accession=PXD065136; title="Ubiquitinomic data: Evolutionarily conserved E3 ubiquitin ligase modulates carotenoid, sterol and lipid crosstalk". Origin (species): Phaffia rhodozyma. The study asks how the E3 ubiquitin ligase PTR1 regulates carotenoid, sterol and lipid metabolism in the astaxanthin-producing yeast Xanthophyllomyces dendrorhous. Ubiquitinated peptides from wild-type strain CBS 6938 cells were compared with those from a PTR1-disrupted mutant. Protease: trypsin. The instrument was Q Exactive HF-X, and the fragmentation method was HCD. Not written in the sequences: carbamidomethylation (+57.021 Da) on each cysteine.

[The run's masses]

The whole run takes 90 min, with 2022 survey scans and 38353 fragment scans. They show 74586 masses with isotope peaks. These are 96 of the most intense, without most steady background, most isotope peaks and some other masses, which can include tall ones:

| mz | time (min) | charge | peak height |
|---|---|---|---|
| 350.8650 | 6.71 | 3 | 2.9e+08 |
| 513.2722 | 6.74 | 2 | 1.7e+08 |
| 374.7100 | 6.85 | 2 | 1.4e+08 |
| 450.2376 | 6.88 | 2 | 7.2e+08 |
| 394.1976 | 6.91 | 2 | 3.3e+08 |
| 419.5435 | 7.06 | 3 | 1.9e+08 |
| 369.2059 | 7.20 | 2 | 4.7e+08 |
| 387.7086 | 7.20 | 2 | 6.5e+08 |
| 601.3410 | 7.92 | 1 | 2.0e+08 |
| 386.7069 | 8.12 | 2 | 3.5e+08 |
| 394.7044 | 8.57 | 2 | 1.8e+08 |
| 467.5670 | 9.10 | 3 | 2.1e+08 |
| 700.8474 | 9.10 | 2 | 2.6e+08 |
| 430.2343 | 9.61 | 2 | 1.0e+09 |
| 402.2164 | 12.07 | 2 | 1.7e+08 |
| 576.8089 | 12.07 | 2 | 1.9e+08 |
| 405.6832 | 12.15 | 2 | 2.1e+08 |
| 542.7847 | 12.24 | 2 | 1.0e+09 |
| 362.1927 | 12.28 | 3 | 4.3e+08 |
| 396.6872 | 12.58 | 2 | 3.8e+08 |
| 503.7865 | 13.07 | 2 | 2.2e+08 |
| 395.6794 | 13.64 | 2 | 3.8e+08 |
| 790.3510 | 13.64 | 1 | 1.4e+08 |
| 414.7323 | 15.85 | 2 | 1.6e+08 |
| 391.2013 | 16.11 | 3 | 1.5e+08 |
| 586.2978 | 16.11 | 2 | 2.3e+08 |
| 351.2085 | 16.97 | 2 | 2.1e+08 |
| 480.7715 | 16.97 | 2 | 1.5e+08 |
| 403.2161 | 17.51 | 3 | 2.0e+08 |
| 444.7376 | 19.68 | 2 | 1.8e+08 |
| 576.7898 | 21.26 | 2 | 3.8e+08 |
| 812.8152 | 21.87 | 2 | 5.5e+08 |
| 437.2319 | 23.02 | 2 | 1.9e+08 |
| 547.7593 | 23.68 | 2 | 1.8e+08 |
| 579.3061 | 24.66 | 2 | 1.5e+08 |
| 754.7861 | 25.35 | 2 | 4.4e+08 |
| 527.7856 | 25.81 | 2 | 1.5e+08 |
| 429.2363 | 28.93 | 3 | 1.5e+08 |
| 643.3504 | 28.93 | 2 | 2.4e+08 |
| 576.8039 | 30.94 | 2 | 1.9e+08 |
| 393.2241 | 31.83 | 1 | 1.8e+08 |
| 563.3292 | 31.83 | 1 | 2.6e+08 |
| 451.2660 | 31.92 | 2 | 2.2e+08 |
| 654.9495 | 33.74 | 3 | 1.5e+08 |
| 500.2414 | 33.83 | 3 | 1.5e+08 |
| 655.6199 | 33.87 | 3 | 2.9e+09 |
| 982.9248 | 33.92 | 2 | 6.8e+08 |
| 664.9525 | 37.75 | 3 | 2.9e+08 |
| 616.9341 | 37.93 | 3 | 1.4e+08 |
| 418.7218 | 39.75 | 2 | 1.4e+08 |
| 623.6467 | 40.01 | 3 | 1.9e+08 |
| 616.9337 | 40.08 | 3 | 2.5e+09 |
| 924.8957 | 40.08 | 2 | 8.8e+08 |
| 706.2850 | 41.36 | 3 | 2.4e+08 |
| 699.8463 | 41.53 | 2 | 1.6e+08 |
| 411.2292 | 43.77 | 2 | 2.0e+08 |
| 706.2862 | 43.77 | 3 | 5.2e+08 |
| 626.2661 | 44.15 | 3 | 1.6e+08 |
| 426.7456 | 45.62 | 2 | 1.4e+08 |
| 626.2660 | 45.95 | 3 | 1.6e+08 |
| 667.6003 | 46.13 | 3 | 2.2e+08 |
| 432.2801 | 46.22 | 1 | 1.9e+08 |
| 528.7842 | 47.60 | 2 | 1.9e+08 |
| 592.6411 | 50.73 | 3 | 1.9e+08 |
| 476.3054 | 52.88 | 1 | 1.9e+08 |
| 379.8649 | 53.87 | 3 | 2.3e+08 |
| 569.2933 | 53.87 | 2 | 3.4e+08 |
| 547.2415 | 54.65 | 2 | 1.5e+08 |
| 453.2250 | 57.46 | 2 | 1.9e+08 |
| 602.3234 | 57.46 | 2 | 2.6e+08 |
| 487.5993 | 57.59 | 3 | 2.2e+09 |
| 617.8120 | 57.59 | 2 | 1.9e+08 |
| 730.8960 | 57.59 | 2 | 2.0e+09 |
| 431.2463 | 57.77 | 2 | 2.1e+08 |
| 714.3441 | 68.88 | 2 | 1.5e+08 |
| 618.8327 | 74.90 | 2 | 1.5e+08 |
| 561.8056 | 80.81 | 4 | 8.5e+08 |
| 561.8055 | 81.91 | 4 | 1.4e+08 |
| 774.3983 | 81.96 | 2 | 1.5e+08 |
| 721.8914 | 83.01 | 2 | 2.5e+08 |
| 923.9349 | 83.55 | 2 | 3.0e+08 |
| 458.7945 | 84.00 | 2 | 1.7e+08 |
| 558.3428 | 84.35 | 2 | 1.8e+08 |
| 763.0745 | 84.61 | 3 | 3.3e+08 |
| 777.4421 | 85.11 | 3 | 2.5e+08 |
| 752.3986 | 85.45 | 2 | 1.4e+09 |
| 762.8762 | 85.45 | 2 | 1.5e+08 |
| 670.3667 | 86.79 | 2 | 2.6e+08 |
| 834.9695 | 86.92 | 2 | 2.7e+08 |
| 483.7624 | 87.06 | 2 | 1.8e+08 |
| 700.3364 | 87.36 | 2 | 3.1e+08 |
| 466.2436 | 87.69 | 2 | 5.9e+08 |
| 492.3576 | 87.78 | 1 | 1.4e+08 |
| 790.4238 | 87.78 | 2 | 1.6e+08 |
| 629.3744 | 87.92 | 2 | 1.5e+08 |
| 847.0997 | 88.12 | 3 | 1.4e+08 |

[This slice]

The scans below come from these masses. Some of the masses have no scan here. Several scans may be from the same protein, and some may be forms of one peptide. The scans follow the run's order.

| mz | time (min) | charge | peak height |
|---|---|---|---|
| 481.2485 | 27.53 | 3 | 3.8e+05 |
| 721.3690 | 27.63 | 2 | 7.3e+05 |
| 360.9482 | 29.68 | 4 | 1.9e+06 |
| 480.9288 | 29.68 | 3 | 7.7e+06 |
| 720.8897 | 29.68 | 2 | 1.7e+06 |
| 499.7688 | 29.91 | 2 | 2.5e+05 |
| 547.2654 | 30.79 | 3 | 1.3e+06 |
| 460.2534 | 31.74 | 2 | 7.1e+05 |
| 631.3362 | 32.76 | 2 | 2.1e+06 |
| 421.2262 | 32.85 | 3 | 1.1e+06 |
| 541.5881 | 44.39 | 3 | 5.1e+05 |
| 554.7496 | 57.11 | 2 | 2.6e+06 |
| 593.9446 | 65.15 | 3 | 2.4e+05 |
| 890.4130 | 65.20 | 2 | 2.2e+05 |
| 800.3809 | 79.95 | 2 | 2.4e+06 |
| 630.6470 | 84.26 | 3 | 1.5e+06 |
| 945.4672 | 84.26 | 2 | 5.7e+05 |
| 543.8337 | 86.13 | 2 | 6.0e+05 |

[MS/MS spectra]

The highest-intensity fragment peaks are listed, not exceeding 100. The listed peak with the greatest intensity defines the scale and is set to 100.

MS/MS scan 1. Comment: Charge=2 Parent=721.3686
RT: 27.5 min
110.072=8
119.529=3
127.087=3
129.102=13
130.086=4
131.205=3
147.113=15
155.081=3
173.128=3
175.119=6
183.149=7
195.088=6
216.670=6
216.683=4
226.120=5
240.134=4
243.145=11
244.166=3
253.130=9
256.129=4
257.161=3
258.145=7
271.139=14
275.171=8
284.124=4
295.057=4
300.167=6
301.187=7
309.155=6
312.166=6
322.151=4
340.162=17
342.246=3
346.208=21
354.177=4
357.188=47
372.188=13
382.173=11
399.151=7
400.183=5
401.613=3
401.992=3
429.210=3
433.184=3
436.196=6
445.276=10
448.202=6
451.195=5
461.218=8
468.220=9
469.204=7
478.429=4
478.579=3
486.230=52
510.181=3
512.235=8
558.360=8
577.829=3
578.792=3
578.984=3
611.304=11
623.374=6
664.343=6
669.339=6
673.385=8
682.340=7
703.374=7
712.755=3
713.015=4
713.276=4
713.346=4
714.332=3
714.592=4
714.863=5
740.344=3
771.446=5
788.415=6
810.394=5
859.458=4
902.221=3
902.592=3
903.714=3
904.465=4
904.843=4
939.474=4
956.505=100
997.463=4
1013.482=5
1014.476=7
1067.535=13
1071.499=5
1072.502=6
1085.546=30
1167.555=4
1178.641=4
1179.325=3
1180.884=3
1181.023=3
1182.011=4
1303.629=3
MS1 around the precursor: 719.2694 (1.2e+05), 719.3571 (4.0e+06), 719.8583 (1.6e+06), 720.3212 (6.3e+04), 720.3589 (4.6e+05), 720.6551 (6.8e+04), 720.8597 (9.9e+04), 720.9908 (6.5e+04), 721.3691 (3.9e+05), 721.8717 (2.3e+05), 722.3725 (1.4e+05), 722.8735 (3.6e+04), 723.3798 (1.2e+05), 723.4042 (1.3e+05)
Match: NK[GG]EPADDLVAQK [confident, 99%]
From: serine--tRNA ligase (A0A0F7SQZ0, Phaffia rhodozyma)
Fragment annotation: y1-H2O = 129.102, y1-NH3 = 130.086, y1 = 147.113, y2-H2O = 257.161, y2-NH3 = 258.145, y2 = 275.171, int PAD = 284.124, b2-NH3 = 340.162, y3 = 346.208, int K[GG]E-H2O = 354.177, b2 = 357.188, int K[GG]E = 372.188, int PADD = 399.151, y4 = 445.276, b3-H2O = 468.220, b3-NH3 = 469.204, b3 = 486.230, int PADDL = 512.235, y5 = 558.360, int PADDLV = 611.304, y11++ = 664.343, y6 = 673.385, y7 = 788.415, y8 = 859.458, y9-NH3 = 939.474, y9 = 956.505, b8 = 997.463, y10-H2O = 1067.535, y10 = 1085.546, b10 = 1167.555

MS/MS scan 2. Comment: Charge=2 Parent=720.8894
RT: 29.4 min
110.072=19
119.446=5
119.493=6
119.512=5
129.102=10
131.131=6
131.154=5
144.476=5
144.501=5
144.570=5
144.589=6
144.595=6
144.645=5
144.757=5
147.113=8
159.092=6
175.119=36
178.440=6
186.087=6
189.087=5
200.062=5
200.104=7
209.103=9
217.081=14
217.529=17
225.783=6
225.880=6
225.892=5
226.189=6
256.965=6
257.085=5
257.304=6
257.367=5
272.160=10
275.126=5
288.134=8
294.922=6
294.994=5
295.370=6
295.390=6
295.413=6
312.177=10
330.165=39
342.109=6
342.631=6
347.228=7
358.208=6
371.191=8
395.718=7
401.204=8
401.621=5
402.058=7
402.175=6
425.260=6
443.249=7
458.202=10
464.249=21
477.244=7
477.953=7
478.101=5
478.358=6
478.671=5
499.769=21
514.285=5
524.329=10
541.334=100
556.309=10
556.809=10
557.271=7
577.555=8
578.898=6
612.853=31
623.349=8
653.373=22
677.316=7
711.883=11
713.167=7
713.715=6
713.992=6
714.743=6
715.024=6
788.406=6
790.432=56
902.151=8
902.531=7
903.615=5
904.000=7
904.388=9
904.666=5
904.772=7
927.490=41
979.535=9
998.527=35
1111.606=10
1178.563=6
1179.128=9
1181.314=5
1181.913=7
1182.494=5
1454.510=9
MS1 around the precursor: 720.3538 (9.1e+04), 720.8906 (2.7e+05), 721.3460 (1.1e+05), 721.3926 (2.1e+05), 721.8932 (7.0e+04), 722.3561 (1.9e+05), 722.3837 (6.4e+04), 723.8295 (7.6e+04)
Match: TDIIAHHEVLHR [confident, 99%]
From: serine--tRNA ligase (A0A0F7SQZ0, Phaffia rhodozyma)
Fragment annotation: immonium H = 110.072, y1 = 175.119, a2 = 189.087, int AH = 209.103, b2 = 217.081, int HH = 275.126, y2 = 312.177, b3 = 330.165, y6++ = 395.718, y3 = 425.260, b4 = 443.249, y7++ = 464.249, y8++ = 499.769, b5 = 514.285, y4 = 524.329, y9++ = 556.309, y9++ iso1 = 556.809, y10++ = 612.853, y5 = 653.373, prec-H2O++ = 711.883, b7 = 788.406, y6 = 790.432, y7 = 927.490, y8 = 998.527, y9 = 1111.606

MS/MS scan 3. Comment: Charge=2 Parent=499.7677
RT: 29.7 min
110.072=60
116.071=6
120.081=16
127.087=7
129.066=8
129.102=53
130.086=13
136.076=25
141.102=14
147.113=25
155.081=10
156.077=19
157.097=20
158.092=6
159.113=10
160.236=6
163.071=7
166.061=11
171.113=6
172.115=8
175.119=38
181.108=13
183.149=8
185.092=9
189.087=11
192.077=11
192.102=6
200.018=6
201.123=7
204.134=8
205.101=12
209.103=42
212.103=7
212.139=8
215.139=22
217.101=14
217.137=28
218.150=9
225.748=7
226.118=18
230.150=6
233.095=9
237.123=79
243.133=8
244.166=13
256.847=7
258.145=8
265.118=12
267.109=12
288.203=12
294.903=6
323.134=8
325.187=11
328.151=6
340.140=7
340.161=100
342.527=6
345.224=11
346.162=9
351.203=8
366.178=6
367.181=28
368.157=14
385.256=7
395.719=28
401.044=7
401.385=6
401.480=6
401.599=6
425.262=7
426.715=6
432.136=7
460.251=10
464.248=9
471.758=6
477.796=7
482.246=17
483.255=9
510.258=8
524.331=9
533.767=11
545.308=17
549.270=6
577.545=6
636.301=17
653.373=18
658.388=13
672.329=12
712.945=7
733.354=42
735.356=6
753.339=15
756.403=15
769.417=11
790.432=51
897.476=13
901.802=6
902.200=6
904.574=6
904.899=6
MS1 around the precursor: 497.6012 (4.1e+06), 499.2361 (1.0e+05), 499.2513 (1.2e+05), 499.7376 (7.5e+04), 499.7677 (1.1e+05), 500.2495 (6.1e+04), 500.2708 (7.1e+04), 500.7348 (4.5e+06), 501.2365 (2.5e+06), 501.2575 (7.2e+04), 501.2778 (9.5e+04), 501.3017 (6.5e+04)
Against scan 2, the neutral mass is about 442.24 Da lighter. The peaks in common include that scan's y1, y3, y4, y5, y6, y6++ and y7++. Shifted by that mass: scan 2's b7 to 346.162 (b3 here).
Match: AHHEVLHR [confident, 99%]
From: serine--tRNA ligase (A0A0F7SQZ0, Phaffia rhodozyma)
Fragment annotation: immonium H = 110.072, y1-NH3 = 158.092, y1 = 175.119, a2 = 181.108, b2 = 209.103, b3-H2O = 328.151, b3 = 346.162, int HEV = 366.178, y6++ = 395.719, y3 = 425.262, y7++ = 464.248, y4 = 524.331, y5 = 653.373, y6 = 790.432

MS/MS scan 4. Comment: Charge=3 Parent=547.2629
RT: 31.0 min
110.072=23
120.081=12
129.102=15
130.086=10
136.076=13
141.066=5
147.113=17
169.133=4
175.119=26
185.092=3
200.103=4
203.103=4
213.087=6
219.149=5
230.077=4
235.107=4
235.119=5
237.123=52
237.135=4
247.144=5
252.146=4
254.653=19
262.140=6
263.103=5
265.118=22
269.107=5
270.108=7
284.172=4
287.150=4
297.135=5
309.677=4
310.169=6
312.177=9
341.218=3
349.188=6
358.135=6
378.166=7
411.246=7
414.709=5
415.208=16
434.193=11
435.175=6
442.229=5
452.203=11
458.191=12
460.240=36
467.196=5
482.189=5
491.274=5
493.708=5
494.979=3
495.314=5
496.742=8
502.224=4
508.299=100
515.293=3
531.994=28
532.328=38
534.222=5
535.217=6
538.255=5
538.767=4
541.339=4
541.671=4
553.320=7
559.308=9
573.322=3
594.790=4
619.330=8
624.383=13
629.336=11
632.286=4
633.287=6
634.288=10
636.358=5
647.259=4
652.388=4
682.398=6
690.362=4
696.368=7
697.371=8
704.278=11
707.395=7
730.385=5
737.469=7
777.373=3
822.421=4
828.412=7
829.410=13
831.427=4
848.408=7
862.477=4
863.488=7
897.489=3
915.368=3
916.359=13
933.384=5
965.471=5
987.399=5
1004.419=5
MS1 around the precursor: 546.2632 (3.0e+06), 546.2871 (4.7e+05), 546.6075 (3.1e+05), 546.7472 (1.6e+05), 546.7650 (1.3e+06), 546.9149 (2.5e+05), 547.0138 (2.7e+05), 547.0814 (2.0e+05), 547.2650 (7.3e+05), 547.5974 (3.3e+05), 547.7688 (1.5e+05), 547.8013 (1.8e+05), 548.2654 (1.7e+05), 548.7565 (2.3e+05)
Match: QWHPDGPDAQPVHR [confident, 99%]
From: serine--tRNA ligase (A0A0F7SQZ0, Phaffia rhodozyma)
Fragment annotation: immonium H = 110.072, y1 = 175.119, y4++ = 254.653, int PDG = 270.108, a2 = 287.150, b2-H2O = 297.135, y5-NH3++ = 310.169, y2 = 312.177, y3 = 411.246, b3-H2O = 434.193, b3-NH3 = 435.175, b3 = 452.203, b8-H2O++ = 458.191, y8++ = 460.240, b8++ = 467.196, int PDGPD = 482.189, y4-NH3 = 491.274, b9-H2O++ = 493.708, y4 = 508.299, y11++ = 594.790, y5-NH3 = 619.330, y5 = 636.358, b5-NH3 = 647.259, y6-NH3 = 690.362, b6-NH3 = 704.278, y6 = 707.395, y7 = 822.421, b8-H2O = 915.368, b8-NH3 = 916.359, b8 = 933.384, b9-NH3 = 987.399, b9 = 1004.419

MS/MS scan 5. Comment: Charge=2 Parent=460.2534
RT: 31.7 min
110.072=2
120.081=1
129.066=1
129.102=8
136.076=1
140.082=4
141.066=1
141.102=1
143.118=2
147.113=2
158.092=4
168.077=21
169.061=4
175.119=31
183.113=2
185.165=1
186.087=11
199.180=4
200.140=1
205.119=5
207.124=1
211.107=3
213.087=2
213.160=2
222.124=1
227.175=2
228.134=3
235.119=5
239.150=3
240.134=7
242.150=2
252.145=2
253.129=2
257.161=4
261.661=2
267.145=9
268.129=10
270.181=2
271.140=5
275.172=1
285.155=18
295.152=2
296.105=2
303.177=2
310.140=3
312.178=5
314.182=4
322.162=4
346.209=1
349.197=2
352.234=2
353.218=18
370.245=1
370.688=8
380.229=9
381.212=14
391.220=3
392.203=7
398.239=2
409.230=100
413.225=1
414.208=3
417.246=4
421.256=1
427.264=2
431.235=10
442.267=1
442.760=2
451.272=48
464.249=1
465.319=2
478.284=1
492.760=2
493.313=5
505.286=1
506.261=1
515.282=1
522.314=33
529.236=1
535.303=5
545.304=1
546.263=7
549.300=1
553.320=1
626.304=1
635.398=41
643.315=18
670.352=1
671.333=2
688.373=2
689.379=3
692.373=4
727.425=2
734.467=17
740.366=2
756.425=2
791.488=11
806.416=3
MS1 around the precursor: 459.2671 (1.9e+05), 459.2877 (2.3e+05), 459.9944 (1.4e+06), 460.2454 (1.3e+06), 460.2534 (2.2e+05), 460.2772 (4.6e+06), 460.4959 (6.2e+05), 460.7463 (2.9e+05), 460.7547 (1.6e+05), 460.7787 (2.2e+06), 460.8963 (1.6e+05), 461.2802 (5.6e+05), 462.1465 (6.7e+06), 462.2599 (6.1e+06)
Match: LNFQAAQK [probable, 90%]
From: serine--tRNA ligase (A0A0F7SQZ0, Phaffia rhodozyma)
Fragment annotation: immonium F = 120.081, y1-H2O = 129.102, y1 = 147.113, a2 = 200.140, b2-NH3 = 211.107, b2 = 228.134, y2-H2O = 257.161, y2 = 275.172, y3 = 346.209, y4 = 417.246, y5 = 545.304, y6 = 692.373, y7 = 806.416
Probable co-eluting peptide: QGVLLPHR (2+, m/z 460.28): y1 = 175.119, b2 = 186.087, b3 = 285.155, y2 = 312.178, b4 = 398.239, y3 = 409.230, y4 = 522.314, y5 = 635.398, y6 = 734.467, y7 = 791.488

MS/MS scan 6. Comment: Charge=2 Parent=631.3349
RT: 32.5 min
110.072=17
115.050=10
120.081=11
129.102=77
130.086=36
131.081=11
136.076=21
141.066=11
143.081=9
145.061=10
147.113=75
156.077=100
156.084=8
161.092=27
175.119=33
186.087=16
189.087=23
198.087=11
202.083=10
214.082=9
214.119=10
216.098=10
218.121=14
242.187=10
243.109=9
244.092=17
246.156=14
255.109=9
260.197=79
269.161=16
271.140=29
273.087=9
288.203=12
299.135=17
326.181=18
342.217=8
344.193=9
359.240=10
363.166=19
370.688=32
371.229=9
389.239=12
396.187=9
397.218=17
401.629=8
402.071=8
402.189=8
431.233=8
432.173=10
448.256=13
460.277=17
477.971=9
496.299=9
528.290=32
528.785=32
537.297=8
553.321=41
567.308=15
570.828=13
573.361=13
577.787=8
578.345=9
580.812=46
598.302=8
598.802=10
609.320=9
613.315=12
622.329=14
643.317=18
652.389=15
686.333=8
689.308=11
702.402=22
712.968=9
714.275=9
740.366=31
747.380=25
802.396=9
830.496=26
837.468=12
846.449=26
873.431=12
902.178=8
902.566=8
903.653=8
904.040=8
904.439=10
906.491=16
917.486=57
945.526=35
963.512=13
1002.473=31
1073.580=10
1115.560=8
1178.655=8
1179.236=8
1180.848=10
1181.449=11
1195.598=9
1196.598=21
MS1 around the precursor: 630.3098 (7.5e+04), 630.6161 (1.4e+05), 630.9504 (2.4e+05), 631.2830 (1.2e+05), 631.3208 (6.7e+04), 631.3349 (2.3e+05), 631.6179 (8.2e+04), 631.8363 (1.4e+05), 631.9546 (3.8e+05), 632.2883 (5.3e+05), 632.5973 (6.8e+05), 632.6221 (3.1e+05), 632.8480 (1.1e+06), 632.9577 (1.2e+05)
Match: TSQDKELAELK [confident, 99%]
From: serine--tRNA ligase (A0A0F7SQZ0, Phaffia rhodozyma)
Fragment annotation: y1-H2O = 129.102, y1-NH3 = 130.086, y1 = 147.113, a2 = 161.092, b2 = 189.087, y2-H2O = 242.187, y2 = 260.197, b3-H2O = 299.135, y3-H2O = 371.229, y3 = 389.239, b4 = 432.173, y4 = 460.277, y9-H2O++ = 528.290, y9-NH3++ = 528.785, y9++ = 537.297, y5 = 573.361, y10++ = 580.812, prec-H2O++ = 622.329, b6 = 689.308, y6 = 702.402, b7 = 802.396, y7 = 830.496, b8 = 873.431, y8 = 945.526, b9 = 1002.473, y9 = 1073.580, b10 = 1115.560

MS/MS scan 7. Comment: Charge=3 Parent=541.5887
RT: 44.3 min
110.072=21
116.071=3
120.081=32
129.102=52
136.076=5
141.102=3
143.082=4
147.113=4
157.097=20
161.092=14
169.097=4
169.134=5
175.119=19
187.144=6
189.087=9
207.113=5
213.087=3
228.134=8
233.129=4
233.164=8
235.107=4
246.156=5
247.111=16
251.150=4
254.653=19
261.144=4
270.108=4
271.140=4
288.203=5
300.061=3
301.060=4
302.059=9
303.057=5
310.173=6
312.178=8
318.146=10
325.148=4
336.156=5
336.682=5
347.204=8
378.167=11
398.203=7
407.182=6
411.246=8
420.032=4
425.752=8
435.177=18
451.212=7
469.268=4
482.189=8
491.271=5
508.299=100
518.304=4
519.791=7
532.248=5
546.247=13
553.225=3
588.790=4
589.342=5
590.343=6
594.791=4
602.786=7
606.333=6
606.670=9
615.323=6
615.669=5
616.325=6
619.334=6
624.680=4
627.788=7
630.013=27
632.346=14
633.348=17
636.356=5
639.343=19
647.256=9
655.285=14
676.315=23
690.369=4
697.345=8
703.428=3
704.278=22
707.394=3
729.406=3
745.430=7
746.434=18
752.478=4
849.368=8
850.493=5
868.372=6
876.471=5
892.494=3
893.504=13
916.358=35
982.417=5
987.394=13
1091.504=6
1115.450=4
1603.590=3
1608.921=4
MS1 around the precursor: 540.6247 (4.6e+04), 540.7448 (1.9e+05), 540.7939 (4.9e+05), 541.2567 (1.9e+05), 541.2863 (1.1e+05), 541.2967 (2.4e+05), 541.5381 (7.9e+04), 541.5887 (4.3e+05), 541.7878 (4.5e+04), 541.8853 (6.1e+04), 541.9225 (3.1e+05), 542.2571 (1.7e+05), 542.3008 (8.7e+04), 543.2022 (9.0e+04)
Compared with scan 4, this peptide measures about 17.02 Da lighter. Shared peaks include that scan's y1, y2, y3, y4, y4++, y5, y6 and y11++. Moved by the same mass: that scan's b3 to 435.177, b8 to 916.358, b9 to 987.394.
Match: [Gln->pyro-Glu]-QWHPDGPDAQPVHR [confident, 99%]
From: serine--tRNA ligase (A0A0F7SQZ0, Phaffia rhodozyma)
Fragment annotation: immonium H = 110.072, y1 = 175.119, y4++ = 254.653, int PDG = 270.108, y5-NH3++ = 310.173, y2 = 312.178, a3 = 407.182, y3 = 411.246, b3 = 435.177, int PDGPD = 482.189, y4-NH3 = 491.271, y4 = 508.299, int PDGPDA = 553.225, y11++ = 594.791, y5-NH3 = 619.334, y5 = 636.356, b5 = 647.256, y6-NH3 = 690.369, b6 = 704.278, y6 = 707.394, b8 = 916.358, b9 = 987.394, b10 = 1115.450

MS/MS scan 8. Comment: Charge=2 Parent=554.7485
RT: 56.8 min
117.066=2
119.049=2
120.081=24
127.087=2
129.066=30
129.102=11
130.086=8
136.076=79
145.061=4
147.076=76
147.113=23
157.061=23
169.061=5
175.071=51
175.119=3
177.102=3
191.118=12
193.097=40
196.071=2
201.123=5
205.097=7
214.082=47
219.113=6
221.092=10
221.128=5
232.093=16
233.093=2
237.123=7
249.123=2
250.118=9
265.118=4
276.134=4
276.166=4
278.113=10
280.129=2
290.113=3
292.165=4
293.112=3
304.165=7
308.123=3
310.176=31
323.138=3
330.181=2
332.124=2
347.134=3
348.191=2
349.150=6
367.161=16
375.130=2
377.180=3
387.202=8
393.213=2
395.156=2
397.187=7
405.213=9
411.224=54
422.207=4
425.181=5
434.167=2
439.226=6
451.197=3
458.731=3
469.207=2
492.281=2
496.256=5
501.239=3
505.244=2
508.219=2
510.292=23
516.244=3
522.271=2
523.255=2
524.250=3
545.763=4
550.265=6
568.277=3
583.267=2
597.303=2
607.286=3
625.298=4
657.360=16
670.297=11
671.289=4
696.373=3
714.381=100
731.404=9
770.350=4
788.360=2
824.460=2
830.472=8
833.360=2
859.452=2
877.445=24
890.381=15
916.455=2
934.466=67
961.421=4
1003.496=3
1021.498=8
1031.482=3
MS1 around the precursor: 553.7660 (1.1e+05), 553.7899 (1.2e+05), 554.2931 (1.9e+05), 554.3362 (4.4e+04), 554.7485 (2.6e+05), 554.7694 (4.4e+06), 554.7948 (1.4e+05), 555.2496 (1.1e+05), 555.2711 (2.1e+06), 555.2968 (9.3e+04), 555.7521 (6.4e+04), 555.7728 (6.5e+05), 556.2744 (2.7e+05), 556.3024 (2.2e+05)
Match: FAGYSTCFR [probable, 90%]
From: serine--tRNA ligase (A0A0F7SQZ0, Phaffia rhodozyma)
Fragment annotation: immonium F = 120.081, immonium Y = 136.076, y1 = 175.119, a2 = 191.118, b2 = 219.113, b3 = 276.134, b5-H2O = 508.219, y4 = 583.267, y5 = 670.297, y6 = 833.360, y7 = 890.381, y8 = 961.421
Probable co-eluting peptide: SSGYGFVTYK (2+, m/z 554.77): y1 = 147.113, b2 = 175.071, b3 = 232.093, y2 = 310.176, b4 = 395.156, y3 = 411.224, y4 = 510.292, y5 = 657.360, y6 = 714.381, y7 = 877.445, y8 = 934.466, y9 = 1021.498

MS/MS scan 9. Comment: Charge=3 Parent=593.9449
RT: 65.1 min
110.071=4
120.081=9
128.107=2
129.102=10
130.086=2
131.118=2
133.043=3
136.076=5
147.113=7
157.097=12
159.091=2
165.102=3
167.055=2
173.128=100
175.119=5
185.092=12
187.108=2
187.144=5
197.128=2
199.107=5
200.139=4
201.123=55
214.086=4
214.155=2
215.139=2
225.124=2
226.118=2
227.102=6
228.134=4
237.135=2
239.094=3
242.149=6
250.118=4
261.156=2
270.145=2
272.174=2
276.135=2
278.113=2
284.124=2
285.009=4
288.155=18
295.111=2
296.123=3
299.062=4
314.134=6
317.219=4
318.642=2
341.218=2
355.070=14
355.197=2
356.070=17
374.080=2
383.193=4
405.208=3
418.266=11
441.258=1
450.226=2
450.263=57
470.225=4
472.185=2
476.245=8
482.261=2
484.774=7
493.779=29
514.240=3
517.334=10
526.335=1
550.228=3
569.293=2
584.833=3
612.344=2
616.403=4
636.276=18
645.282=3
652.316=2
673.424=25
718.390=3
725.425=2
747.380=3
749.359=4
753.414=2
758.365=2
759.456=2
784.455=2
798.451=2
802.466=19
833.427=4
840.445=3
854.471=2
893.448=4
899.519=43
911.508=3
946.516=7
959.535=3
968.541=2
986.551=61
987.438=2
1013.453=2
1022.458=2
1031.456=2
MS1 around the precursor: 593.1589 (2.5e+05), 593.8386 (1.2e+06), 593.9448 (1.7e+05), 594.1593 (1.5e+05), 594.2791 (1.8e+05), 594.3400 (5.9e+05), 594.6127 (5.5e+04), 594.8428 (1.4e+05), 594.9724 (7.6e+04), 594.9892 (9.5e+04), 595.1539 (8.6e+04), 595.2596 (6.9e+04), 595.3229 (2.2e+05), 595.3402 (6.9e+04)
Match: NYVHMLN[Deamidated]GTLCATER [probable, 90%]
From: serine--tRNA ligase (A0A0F7SQZ0, Phaffia rhodozyma)
Fragment annotation: immonium H = 110.071, immonium C(cam) = 133.043, immonium Y = 136.076, y1 = 175.119, a2 = 250.118, b2 = 278.113, y5++ = 318.642, y3 = 405.208, y4 = 476.245, b4 = 514.240, y5 = 636.276, b5 = 645.282, y6 = 749.359, b6 = 758.365, b9-H2O = 1013.453, y9 = 1022.458, b9 = 1031.456

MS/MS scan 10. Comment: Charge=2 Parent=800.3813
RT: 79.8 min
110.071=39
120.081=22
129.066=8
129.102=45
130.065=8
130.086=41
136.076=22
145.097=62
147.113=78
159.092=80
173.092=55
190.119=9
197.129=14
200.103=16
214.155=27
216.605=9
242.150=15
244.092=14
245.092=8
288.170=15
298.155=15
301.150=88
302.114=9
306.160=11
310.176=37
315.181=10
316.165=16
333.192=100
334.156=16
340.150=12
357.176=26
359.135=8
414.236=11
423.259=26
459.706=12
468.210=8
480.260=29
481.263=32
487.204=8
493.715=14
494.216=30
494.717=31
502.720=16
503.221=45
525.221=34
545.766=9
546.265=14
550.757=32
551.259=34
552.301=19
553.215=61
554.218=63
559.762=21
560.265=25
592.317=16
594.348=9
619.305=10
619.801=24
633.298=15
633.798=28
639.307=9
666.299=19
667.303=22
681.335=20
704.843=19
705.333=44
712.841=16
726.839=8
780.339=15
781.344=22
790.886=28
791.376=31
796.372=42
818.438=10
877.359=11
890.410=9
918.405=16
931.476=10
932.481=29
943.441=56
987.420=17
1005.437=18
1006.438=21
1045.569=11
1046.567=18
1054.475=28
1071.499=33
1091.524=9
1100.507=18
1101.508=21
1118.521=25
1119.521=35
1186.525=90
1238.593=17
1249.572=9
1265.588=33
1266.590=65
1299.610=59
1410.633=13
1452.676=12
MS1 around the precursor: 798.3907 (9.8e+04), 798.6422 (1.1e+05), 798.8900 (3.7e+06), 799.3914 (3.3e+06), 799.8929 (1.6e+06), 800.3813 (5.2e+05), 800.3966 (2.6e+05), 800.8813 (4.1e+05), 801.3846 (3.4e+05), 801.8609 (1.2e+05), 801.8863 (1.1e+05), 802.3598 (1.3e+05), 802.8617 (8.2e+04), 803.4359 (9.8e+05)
Match: TAQLDQFDEELYK [confident, 99%]
From: serine--tRNA ligase (A0A0F7SQZ0, Phaffia rhodozyma)
Fragment annotation: immonium F = 120.081, y1-H2O = 129.102, y1-NH3 = 130.086, immonium Y = 136.076, a2 = 145.097, y1 = 147.113, b2 = 173.092, b3 = 301.150, y2 = 310.176, int QLD = 357.176, b4 = 414.236, y3 = 423.259, int DEEL = 487.204, y4 = 552.301, b6-H2O = 639.307, y11-H2O++ = 705.333, prec-H2O++ = 791.376, y6 = 796.372, y7 = 943.441, y8-NH3 = 1054.475, y8 = 1071.499, y9 = 1186.525, y10 = 1299.610, y11-NH3 = 1410.633

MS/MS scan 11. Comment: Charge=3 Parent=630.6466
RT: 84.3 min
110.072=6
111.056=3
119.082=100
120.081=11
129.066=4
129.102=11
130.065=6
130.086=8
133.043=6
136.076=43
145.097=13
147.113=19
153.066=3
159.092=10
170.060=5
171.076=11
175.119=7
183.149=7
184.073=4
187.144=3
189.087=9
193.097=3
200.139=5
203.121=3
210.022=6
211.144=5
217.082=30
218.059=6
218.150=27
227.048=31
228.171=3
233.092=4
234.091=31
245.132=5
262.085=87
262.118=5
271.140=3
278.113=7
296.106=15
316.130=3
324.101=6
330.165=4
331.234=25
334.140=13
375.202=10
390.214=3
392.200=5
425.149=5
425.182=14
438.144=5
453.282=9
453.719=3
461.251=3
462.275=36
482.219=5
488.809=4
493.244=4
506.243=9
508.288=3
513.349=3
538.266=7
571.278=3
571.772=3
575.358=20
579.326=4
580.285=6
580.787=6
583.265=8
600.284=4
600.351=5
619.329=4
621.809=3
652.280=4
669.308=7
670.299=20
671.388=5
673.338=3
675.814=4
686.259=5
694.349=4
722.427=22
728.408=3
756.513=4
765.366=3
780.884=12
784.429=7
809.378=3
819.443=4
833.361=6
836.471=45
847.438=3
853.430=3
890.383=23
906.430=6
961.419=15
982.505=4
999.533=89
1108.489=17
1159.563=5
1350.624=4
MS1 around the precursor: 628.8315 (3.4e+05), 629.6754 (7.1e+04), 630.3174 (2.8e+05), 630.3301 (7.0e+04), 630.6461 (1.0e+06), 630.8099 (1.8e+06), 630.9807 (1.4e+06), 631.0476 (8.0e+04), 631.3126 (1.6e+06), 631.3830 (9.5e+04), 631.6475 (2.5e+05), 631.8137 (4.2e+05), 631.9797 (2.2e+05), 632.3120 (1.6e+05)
Relative to scan 8, this peptide measures about 781.44 Da heavier. The peaks in common include scan 8's y1, y4, y5, y6, y7 and y8.
Match: TDLPLK[GG]FAGYSTCFR [confident, 99%]
From: serine--tRNA ligase (A0A0F7SQZ0, Phaffia rhodozyma)
Fragment annotation: immonium F = 120.081, immonium C(cam) = 133.043, immonium Y = 136.076, y1 = 175.119, a2 = 189.087, b2 = 217.082, b3 = 330.165, y3 = 482.219, y4 = 583.265, y5-H2O = 652.280, y5 = 670.299, y10++ = 675.814, y12++ = 780.884, y6 = 833.361, y7 = 890.383, y8 = 961.419, y9 = 1108.489, y10 = 1350.624
Probable co-eluting peptide: TCYNFIMLAK (2+, m/z 630.81): y1 = 147.113, y2 = 218.150, b2 = 262.085, y3 = 331.234, b3 = 425.149, y4 = 462.275, y5 = 575.358, b5 = 686.259, y6 = 722.427, y7 = 836.471, y8 = 999.533, y9 = 1159.563

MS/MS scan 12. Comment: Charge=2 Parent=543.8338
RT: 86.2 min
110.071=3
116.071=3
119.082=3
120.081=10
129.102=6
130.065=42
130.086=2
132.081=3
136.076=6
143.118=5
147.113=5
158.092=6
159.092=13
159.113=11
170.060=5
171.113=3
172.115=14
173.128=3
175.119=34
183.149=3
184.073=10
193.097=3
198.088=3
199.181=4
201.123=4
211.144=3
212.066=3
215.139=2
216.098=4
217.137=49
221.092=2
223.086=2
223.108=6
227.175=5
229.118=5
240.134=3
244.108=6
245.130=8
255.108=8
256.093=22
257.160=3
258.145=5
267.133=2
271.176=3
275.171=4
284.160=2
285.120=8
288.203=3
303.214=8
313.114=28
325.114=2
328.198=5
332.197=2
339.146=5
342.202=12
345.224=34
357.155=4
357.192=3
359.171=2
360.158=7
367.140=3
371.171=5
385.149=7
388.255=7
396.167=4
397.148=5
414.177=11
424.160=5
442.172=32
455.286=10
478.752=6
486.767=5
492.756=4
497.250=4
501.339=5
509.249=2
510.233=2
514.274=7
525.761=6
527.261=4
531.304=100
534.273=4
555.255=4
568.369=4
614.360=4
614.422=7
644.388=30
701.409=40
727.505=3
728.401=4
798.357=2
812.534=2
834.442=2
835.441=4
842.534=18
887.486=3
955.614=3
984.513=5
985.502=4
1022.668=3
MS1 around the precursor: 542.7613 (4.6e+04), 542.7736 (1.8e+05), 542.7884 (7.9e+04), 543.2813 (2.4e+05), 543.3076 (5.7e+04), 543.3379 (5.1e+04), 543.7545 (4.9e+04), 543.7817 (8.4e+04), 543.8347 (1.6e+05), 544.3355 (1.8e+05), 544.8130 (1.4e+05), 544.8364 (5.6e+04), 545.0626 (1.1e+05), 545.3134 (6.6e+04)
Match: MIDIILLQK [probable, 90%]
From: serine--tRNA ligase (A0A0F7SQZ0, Phaffia rhodozyma)
Fragment annotation: y1-H2O = 129.102, y1-NH3 = 130.086, y1 = 147.113, a2 = 217.137, b2 = 245.130, y2-H2O = 257.160, y2-NH3 = 258.145, y2 = 275.171, b3 = 360.158, y3 = 388.255, y4 = 501.339, y5 = 614.422, y6 = 727.505, y7 = 842.534, y8 = 955.614

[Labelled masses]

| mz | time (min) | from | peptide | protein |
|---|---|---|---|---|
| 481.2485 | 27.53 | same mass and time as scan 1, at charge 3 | NK[GG]EPADDLVAQK | serine--tRNA ligase (A0A0F7SQZ0) |
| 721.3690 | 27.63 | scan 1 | NK[GG]EPADDLVAQK | serine--tRNA ligase (A0A0F7SQZ0) |
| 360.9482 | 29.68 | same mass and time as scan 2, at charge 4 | TDIIAHHEVLHR | serine--tRNA ligase (A0A0F7SQZ0) |
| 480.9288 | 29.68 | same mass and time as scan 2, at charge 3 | TDIIAHHEVLHR | serine--tRNA ligase (A0A0F7SQZ0) |
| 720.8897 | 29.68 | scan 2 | TDIIAHHEVLHR | serine--tRNA ligase (A0A0F7SQZ0) |
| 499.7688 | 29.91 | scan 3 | AHHEVLHR | serine--tRNA ligase (A0A0F7SQZ0) |
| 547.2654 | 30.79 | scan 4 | QWHPDGPDAQPVHR | serine--tRNA ligase (A0A0F7SQZ0) |
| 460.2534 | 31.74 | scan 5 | LNFQAAQK | serine--tRNA ligase (A0A0F7SQZ0) |
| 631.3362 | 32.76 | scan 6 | TSQDKELAELK | serine--tRNA ligase (A0A0F7SQZ0) |
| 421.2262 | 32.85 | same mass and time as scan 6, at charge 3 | TSQDKELAELK | serine--tRNA ligase (A0A0F7SQZ0) |
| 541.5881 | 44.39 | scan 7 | [Gln->pyro-Glu]-QWHPDGPDAQPVHR | serine--tRNA ligase (A0A0F7SQZ0) |
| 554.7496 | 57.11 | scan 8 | FAGYSTCFR | serine--tRNA ligase (A0A0F7SQZ0) |
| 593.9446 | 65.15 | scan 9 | NYVHMLN[Deamidated]GTLCATER | serine--tRNA ligase (A0A0F7SQZ0) |
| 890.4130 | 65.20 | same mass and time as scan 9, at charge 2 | NYVHMLN[Deamidated]GTLCATER | serine--tRNA ligase (A0A0F7SQZ0) |
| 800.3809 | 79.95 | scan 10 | TAQLDQFDEELYK | serine--tRNA ligase (A0A0F7SQZ0) |
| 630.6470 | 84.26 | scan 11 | TDLPLK[GG]FAGYSTCFR | serine--tRNA ligase (A0A0F7SQZ0) |
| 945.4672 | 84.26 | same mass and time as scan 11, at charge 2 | TDLPLK[GG]FAGYSTCFR | serine--tRNA ligase (A0A0F7SQZ0) |
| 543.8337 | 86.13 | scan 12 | MIDIILLQK | serine--tRNA ligase (A0A0F7SQZ0) |

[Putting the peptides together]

- Scans 1, 2, 3, 4, 5, 6, 7, 8, 9, 10, 11 and 12: 11 peptides of serine--tRNA ligase (A0A0F7SQZ0, Phaffia rhodozyma). These scans cover residues 1-9, 45-52, 69-91, 130-155, 216-228, 260-274 and 391-405 of its 456 residues.